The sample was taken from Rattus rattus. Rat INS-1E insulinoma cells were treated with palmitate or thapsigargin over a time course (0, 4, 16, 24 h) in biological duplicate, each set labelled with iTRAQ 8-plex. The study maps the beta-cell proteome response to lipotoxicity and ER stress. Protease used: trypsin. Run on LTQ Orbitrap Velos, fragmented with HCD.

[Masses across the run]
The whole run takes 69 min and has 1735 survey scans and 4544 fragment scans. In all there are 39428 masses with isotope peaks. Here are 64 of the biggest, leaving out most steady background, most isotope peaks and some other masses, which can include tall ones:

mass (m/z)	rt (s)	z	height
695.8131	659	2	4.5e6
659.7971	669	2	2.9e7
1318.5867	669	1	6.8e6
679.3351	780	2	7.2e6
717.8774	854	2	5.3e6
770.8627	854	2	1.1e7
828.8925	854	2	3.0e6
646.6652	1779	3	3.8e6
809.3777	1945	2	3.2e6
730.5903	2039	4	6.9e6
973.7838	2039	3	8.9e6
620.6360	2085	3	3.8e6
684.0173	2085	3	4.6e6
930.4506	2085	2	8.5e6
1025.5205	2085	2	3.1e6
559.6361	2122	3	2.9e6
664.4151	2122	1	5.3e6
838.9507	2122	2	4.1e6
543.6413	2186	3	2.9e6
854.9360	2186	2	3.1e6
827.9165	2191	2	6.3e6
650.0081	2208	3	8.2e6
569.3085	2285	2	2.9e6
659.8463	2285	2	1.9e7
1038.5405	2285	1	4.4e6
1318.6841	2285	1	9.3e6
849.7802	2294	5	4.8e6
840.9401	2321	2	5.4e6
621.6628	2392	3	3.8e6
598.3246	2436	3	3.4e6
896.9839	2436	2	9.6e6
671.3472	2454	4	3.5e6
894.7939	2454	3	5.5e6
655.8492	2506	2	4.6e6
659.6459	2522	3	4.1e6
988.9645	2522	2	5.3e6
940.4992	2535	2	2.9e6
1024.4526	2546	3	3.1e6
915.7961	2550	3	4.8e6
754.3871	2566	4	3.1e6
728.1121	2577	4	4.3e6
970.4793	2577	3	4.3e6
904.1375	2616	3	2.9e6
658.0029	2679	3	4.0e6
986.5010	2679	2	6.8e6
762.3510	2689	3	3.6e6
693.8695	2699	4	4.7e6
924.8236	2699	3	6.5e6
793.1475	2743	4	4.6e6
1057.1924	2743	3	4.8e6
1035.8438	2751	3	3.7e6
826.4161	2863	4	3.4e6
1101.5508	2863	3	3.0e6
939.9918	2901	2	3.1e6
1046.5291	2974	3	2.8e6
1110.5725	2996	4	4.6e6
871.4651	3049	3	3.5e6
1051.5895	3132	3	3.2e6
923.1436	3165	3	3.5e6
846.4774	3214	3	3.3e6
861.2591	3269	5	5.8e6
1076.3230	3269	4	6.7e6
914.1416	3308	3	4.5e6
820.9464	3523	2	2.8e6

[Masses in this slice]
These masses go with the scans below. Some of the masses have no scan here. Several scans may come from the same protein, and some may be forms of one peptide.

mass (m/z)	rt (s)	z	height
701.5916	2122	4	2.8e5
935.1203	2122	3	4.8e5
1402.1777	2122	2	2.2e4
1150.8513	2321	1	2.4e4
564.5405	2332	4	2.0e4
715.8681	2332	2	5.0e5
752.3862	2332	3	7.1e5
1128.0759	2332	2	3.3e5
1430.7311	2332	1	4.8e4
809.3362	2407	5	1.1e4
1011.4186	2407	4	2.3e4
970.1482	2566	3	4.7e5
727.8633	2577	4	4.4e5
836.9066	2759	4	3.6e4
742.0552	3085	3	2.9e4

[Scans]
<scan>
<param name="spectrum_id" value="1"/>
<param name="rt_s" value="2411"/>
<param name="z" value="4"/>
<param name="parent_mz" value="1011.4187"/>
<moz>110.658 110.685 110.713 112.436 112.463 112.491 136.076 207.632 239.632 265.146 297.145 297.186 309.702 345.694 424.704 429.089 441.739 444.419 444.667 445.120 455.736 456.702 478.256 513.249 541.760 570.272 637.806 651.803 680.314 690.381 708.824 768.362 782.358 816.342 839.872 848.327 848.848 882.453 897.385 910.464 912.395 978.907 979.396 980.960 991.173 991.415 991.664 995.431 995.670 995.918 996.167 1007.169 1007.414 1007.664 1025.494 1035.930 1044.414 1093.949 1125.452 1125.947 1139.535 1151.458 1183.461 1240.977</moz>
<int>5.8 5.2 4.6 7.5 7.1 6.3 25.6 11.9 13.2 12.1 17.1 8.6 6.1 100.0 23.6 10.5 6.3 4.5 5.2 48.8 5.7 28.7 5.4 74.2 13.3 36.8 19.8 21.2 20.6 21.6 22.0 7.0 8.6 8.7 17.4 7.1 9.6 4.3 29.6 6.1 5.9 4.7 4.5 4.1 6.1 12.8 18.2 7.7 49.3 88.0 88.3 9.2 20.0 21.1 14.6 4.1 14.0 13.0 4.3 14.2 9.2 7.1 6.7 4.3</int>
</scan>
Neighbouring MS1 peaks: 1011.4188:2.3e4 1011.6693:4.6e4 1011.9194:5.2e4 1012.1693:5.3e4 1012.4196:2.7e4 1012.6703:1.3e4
Assignment: (itraq8)-RGGDGYDGGYGGFDDYGGYNNYGYGNDGFDDRM(ox)R - very high, 99%
From: Heterogeneous nuclear ribonucleoprotein H3 (Hnrnph3, D4ABK7, Rattus norvegicus)
What each peak is: 136.076 -> imm. Y | 207.632 -> y3-CH4SO(2+) | 239.632 -> y3(2+) | 265.146 -> y4-CH4SO(2+) | 297.145 -> y4(2+) | 345.694 -> b4(2+) | 424.704 -> y7-CH4SO(2+) | 455.736 -> b6(2+) | 456.702 -> y7(2+) | 478.256 -> y3 | 513.249 -> b7(2+) | 541.760 -> b8(2+) | 570.272 -> b9(2+) | 651.803 -> b10(2+) | 680.314 -> b11(2+) | 690.381 -> b4 | 708.824 -> b12(2+) | 782.358 -> b13(2+) | 839.872 -> b14(2+) | 897.385 -> b15(2+) | 910.464 -> b6 | 912.395 -> y7 | 978.907 -> b16(2+) | 979.396 -> b16(2+) 13C | 1007.169 -> parent-NH3(4+) | 1007.414 -> parent-NH3(4+) 13C | 1007.664 -> parent-NH3(4+) 13C2 | 1025.494 -> b7 | 1035.930 -> b18(2+) | 1125.452 -> y19(2+) | 1139.535 -> b9

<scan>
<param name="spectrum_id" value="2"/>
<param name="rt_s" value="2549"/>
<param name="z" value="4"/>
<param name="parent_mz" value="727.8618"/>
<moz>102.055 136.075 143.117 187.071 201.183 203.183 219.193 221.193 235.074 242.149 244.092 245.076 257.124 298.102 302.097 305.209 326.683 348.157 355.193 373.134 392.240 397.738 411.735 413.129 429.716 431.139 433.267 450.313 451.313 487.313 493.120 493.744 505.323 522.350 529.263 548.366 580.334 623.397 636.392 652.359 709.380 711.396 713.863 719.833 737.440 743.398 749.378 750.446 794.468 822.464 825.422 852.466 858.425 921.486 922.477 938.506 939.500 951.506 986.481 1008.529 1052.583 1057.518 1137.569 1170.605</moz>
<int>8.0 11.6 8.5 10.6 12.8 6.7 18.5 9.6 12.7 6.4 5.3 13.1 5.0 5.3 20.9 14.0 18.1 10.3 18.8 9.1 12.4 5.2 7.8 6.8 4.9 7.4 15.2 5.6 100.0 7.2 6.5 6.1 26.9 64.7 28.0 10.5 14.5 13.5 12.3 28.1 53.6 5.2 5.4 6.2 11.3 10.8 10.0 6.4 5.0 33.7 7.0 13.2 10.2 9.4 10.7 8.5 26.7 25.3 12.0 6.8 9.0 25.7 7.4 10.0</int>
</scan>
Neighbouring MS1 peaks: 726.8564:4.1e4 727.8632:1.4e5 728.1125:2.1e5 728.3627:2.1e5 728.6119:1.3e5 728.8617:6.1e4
Assignment: (itraq8)-SIM(ox)GLEGEDEGAISM(ox)LSDNTAK(itraq8) - very high, 99%
From: Sec1 family domain-containing protein 1 (Scfd1, Q62991, Rattus norvegicus)
What each peak is: 102.055 -> imm. E | 187.071 -> internal EG | 235.074 -> internal SM(ox) | 242.149 -> internal GAI | 245.076 -> internal ED | 302.097 -> internal GED | 305.209 -> intact tag | 348.157 -> internal ISM(ox) | 373.134 -> internal DEGA | 392.240 -> b1 | 431.139 -> internal EGED | 451.313 -> y1 | 487.313 -> b2-H2O | 505.323 -> b2 | 522.350 -> y2 | 623.397 -> y3 | 652.359 -> b3 | 709.380 -> b4 | 737.440 -> y4 | 794.468 -> a5 | 822.464 -> b5 | 852.466 -> y5 | 921.486 -> y6-H2O | 922.477 -> y6-NH3 | 939.500 -> y6 | 951.506 -> b6 | 1008.529 -> b7 | 1052.583 -> y7 | 1137.569 -> b8

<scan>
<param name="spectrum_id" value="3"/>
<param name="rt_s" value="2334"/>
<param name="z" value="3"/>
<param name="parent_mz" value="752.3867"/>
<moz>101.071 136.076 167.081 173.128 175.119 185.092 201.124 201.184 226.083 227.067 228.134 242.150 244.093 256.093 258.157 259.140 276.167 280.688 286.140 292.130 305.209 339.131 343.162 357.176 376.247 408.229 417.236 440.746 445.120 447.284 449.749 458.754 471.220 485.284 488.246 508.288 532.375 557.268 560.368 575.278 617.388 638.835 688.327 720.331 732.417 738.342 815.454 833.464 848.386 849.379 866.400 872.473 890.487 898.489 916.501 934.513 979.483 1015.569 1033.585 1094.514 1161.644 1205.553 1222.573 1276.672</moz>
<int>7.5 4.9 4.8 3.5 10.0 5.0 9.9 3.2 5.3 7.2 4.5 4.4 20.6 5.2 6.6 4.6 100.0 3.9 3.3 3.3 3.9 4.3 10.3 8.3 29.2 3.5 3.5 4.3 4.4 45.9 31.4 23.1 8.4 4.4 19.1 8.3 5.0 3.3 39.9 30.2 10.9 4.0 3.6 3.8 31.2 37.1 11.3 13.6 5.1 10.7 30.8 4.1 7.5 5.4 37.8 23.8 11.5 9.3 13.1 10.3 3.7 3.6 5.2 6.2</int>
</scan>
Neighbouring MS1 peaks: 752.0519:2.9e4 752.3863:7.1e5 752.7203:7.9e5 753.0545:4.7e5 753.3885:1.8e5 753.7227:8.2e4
Assignment: (itraq8)-AAIGDTTVQDIQYSPDTR - very high, 99%
From: Phenazine biosynthesis-like domain-containing protein (Pbld, Q68G31, Rattus norvegicus)
What each peak is: 101.071 -> imm. Q | 136.076 -> imm. Y | 167.081 -> internal SP-H2O | 173.128 -> internal TV-CO | 175.119 -> y1 | 185.092 -> internal SP | 201.124 -> internal TV | 228.134 -> internal VQ | 242.150 -> internal IQ | 244.093 -> internal QD | 258.157 -> y2-H2O | 259.140 -> y2-NH3 | 276.167 -> y2 | 286.140 -> internal IGD | 292.130 -> internal QY | 305.209 -> intact tag | 343.162 -> internal VQD | 357.176 -> internal QDI | 376.247 -> b1 | 447.284 -> b2 | 471.220 -> y4-NH3 | 488.246 -> y4 | 532.375 -> a3 | 557.268 -> y5-H2O | 560.368 -> b3 | 575.278 -> y5 | 617.388 -> b4 | 720.331 -> y6-H2O | 732.417 -> b5 | 738.342 -> y6 | 815.454 -> b6-H2O | 833.464 -> b6 | 848.386 -> y15(2+) | 849.379 -> y7-NH3 | 866.400 -> y7 | 916.501 -> b7-H2O | 934.513 -> b7 | 979.483 -> y8 | 1015.569 -> b8-H2O | 1033.585 -> b8 | 1094.514 -> y9 | 1161.644 -> b9 | 1205.553 -> y10-NH3 | 1222.573 -> y10 | 1276.672 -> b10

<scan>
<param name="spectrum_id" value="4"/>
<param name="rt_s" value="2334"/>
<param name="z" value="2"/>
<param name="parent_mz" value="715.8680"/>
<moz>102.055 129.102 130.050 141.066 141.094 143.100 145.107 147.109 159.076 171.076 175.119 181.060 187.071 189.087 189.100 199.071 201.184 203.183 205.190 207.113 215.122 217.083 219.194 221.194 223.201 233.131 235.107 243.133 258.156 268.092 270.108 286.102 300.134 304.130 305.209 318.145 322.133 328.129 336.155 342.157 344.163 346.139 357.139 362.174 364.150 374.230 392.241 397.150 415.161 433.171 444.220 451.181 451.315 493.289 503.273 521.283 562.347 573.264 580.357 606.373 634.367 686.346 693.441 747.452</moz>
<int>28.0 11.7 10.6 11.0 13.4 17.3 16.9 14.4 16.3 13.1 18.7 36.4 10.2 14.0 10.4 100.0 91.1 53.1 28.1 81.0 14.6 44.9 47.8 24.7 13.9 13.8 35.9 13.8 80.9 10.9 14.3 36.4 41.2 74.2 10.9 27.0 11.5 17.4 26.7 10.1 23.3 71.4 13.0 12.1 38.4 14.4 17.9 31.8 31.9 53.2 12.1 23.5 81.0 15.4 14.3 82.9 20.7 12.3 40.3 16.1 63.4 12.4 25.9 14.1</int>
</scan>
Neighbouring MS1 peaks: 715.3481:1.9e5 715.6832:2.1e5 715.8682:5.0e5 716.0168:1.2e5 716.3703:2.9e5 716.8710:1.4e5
Assignment: (ac)-SSFSESALEK(itraq8) - very high, 99%
From: Regulation of nuclear pre-mRNA domain-containing protein (Rprd1b, B5DEK0, Rattus norvegicus)
What each peak is: 102.055 -> a1 | 130.050 -> b1 | 189.087 -> a2 | 199.071 -> b2-H2O | 217.083 -> b2 | 304.130 -> internal SFS-H2O | 305.209 -> intact tag | 322.133 -> internal SFS | 336.155 -> a3 | 346.139 -> b3-H2O | 364.150 -> b3 | 433.171 -> b4-H2O | 451.181 -> b4 | 451.315 -> y1 | 562.347 -> y2-H2O | 580.357 -> y2 | 693.441 -> y3 | 747.452 -> y4-NH3

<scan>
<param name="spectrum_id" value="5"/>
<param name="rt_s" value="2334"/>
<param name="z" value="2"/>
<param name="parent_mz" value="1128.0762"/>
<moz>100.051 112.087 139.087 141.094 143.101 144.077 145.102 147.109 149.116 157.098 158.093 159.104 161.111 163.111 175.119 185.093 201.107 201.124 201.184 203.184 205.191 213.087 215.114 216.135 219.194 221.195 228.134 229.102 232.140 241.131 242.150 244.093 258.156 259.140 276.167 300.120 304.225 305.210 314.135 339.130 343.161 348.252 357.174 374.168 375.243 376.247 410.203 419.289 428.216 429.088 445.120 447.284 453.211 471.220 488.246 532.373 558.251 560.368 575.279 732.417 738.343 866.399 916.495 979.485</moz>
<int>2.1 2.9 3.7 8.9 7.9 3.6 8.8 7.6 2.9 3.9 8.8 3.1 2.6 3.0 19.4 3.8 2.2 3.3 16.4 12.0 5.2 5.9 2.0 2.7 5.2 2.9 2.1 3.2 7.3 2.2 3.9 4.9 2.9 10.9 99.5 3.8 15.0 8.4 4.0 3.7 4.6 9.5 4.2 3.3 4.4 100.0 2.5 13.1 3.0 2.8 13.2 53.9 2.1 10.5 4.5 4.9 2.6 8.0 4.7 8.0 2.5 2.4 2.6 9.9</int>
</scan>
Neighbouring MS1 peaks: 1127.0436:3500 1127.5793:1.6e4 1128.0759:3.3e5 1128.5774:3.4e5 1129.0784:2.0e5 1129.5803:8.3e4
The same neutral mass as scan 3, in a different charge state and at about the same time. Recurring here: that scan's b5, y1, y2, y4, y5, y6, y7 and y8.
Assignment: (itraq8)-AAIGDTTVQDIQYSPDTR - very high, 99%
From: Phenazine biosynthesis-like domain-containing protein (Pbld, Q68G31, Rattus norvegicus)
What each peak is: 112.087 -> imm. R-NH3 | 157.098 -> internal SP-CO | 158.093 -> y1-NH3 | 175.119 -> y1 | 185.093 -> internal SP | 201.124 -> internal TV | 213.087 -> internal PD | 228.134 -> internal VQ | 242.150 -> internal IQ | 244.093 -> internal QD | 258.156 -> y2-H2O | 259.140 -> y2-NH3 | 276.167 -> y2 | 300.120 -> internal SPD | 305.210 -> intact tag | 314.135 -> internal PDT | 343.161 -> internal VQD | 348.252 -> a1 | 357.174 -> internal QDI | 374.168 -> y3-NH3 | 376.247 -> b1 | 419.289 -> a2 | 447.284 -> b2 | 471.220 -> y4-NH3 | 488.246 -> y4 | 532.373 -> a3 | 558.251 -> y5-NH3 | 560.368 -> b3 | 575.279 -> y5 | 732.417 -> b5 | 738.343 -> y6 | 866.399 -> y7 | 979.485 -> y8

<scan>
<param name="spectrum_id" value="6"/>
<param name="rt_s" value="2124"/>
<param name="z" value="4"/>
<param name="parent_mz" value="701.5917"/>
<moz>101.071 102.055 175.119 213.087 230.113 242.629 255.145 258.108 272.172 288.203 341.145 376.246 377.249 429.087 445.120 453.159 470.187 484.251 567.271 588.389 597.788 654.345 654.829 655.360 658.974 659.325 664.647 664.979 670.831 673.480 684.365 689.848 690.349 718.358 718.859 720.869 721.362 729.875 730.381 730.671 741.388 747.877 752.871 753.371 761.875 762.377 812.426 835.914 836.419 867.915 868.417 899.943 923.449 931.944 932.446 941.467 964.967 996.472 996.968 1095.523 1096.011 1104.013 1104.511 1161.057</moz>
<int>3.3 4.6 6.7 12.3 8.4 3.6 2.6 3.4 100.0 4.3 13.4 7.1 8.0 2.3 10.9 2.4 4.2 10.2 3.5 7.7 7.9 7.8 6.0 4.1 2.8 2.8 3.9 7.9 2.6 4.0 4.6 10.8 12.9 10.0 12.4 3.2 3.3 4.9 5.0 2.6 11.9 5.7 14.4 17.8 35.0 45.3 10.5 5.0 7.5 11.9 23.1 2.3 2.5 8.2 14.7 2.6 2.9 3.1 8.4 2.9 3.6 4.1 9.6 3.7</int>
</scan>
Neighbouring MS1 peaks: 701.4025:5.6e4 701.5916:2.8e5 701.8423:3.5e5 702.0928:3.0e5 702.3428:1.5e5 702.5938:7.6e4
Assignment: (itraq8)-M(ox)DEQRVDLAGSPDQEASGLPDPR - very high, 99%
From: G-protein-signaling modulator 1 (Gpsm1, Q9R080, Rattus norvegicus)
What each peak is: 101.071 -> imm. Q | 102.055 -> imm. E | 175.119 -> y1 | 213.087 -> internal PD | 230.113 -> internal EQ-CO | 242.629 -> y4(2+) | 255.145 -> y2-NH3 | 258.108 -> internal EQ | 272.172 -> y2 | 341.145 -> internal PDQ | 470.187 -> internal PDQE | 484.251 -> y4 | 567.271 -> b2 | 597.788 -> b7(2+) | 689.848 -> b9(2+) | 690.349 -> b9(2+) 13C | 718.358 -> b10(2+) | 718.859 -> b10(2+) 13C | 741.388 -> y7 | 752.871 -> b11-H2O(2+) | 753.371 -> b11-NH3(2+) | 761.875 -> b11(2+) | 762.377 -> b11(2+) 13C | 812.426 -> y8 | 867.915 -> b13(2+) | 868.417 -> b13(2+) 13C | 923.449 -> y9-H2O | 931.944 -> b14(2+) | 932.446 -> b14(2+) 13C | 941.467 -> y9 | 996.472 -> b15(2+) | 1104.013 -> b18(2+) | 1104.511 -> b18(2+) 13C

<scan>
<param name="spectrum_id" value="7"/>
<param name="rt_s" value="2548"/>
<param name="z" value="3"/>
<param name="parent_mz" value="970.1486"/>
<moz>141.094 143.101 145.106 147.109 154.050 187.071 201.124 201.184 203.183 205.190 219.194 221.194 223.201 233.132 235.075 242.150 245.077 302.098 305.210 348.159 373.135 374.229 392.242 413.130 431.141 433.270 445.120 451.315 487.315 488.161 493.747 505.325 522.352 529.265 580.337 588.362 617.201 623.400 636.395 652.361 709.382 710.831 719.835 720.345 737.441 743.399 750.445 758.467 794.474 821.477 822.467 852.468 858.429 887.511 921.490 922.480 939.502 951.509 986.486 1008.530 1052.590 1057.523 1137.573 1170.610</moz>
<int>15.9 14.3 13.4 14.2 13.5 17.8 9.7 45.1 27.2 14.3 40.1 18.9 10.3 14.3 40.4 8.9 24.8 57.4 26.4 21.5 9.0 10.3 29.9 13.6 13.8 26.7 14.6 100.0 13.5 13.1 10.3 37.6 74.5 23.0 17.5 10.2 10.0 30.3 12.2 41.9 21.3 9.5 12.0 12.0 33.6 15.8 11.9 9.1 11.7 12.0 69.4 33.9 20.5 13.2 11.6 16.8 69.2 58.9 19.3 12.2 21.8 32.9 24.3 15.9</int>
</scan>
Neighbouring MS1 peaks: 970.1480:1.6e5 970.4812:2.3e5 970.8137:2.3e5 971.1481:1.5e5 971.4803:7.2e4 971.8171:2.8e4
The same neutral mass as scan 2, in a different charge state and at about the same time. Shared peaks include scan 2's b8, y1, y2, y3, y4, y5, y6 and y7.
Assignment: (itraq8)-SIM(ox)GLEGEDEGAISM(ox)LSDNTAK(itraq8) - very high, 99%
From: Sec1 family domain-containing protein 1 (Scfd1, Q62991, Rattus norvegicus)
What each peak is: 187.071 -> internal EG | 201.124 -> internal IS | 235.075 -> internal SM(ox) | 242.150 -> internal GAI | 245.077 -> internal ED | 302.098 -> internal GED | 305.210 -> intact tag | 348.159 -> internal ISM(ox) | 373.135 -> internal DEGA | 392.242 -> b1 | 431.141 -> internal EGED | 451.315 -> y1 | 487.315 -> b2-H2O | 505.325 -> b2 | 522.352 -> y2 | 588.362 -> b3-CH4SO | 623.400 -> y3 | 652.361 -> b3 | 709.382 -> b4 | 737.441 -> y4 | 758.467 -> b5-CH4SO | 794.474 -> a5 | 822.467 -> b5 | 852.468 -> y5 | 887.511 -> b6-CH4SO | 921.490 -> y6-H2O | 922.480 -> y6-NH3 | 939.502 -> y6 | 951.509 -> b6 | 1008.530 -> b7 | 1052.590 -> y7 | 1137.573 -> b8

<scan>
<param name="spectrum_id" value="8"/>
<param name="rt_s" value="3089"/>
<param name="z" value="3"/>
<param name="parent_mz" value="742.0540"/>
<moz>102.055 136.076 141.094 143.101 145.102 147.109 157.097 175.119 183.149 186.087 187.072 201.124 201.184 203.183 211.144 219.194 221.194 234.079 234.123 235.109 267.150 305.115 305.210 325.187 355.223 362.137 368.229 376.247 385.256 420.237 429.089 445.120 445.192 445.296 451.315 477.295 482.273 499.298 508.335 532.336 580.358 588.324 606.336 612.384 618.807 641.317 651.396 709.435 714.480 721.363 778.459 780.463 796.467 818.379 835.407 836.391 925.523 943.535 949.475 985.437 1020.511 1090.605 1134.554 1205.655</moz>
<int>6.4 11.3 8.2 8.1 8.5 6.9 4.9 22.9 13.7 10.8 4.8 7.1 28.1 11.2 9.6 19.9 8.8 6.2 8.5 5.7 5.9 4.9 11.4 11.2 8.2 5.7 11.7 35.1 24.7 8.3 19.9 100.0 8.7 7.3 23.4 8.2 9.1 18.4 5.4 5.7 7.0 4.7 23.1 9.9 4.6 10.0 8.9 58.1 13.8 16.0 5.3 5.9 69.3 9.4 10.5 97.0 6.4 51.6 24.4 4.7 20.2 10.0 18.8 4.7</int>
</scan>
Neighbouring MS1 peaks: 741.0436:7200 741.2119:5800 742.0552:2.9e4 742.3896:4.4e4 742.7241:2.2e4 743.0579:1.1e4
Assignment: (itraq8)-ATEN(deam)DIANFFSPLNPIR - very high, 99%
From: Heterogeneous nuclear ribonucleoprotein H3 (Hnrnph3, D4ABK7, Rattus norvegicus)
What each peak is: 102.055 -> imm. E | 175.119 -> y1 | 183.149 -> internal PL-CO | 186.087 -> internal AN | 211.144 -> internal PL | 235.109 -> internal FS | 305.210 -> intact tag | 325.187 -> internal PLN | 355.223 -> y6(2+) | 368.229 -> y3-NH3 | 376.247 -> b1 | 385.256 -> y3 | 477.295 -> b2 | 482.273 -> y4-NH3 | 499.298 -> y4 | 588.324 -> b3-H2O | 606.336 -> b3 | 612.384 -> y5 | 709.435 -> y6 | 721.363 -> b4 | 778.459 -> y7-H2O | 796.467 -> y7 | 818.379 -> b5-H2O | 836.391 -> b5 | 925.523 -> y8-H2O | 943.535 -> y8 | 949.475 -> b6 | 1020.511 -> b7 | 1090.605 -> y9 | 1134.554 -> b8

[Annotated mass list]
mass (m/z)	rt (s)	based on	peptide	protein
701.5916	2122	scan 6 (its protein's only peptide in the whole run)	(itraq8)-M(ox)DEQRVDLAGSPDQEASGLPDPR	Gpsm1 (rests on one peptide)
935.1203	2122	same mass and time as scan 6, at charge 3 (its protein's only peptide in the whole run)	(itraq8)-M(ox)DEQRVDLAGSPDQEASGLPDPR	Gpsm1 (rests on one peptide)
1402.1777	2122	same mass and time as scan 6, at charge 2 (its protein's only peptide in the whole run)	(itraq8)-M(ox)DEQRVDLAGSPDQEASGLPDPR	Gpsm1 (rests on one peptide)
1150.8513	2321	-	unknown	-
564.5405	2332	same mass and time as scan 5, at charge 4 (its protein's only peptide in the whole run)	(itraq8)-AAIGDTTVQDIQYSPDTR	Pbld (rests on one peptide)
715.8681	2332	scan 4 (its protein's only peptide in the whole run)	(ac)-SSFSESALEK(itraq8)	Rprd1b (rests on one peptide)
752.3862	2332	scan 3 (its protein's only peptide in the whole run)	(itraq8)-AAIGDTTVQDIQYSPDTR	Pbld (rests on one peptide)
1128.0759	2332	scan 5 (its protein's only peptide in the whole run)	(itraq8)-AAIGDTTVQDIQYSPDTR	Pbld (rests on one peptide)
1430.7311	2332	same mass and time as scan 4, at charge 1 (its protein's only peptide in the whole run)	(ac)-SSFSESALEK(itraq8)	Rprd1b (rests on one peptide)
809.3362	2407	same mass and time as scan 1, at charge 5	(itraq8)-RGGDGYDGGYGGFDDYGGYNNYGYGNDGFDDRM(ox)R	Hnrnph3
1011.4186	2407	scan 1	(itraq8)-RGGDGYDGGYGGFDDYGGYNNYGYGNDGFDDRM(ox)R	Hnrnph3
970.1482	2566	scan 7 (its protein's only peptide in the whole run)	(itraq8)-SIM(ox)GLEGEDEGAISM(ox)LSDNTAK(itraq8)	Scfd1 (rests on one peptide)
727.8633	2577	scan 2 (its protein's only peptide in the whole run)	(itraq8)-SIM(ox)GLEGEDEGAISM(ox)LSDNTAK(itraq8)	Scfd1 (rests on one peptide)
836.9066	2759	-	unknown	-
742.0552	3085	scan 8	(itraq8)-ATEN(deam)DIANFFSPLNPIR	Hnrnph3

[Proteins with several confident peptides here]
- Scans 1 and 8: 2 peptides of Heterogeneous nuclear ribonucleoprotein H3 (Hnrnph3, D4ABK7, Rattus norvegicus). These scans cover residues 138-171 and 206-222 of its 346 residues.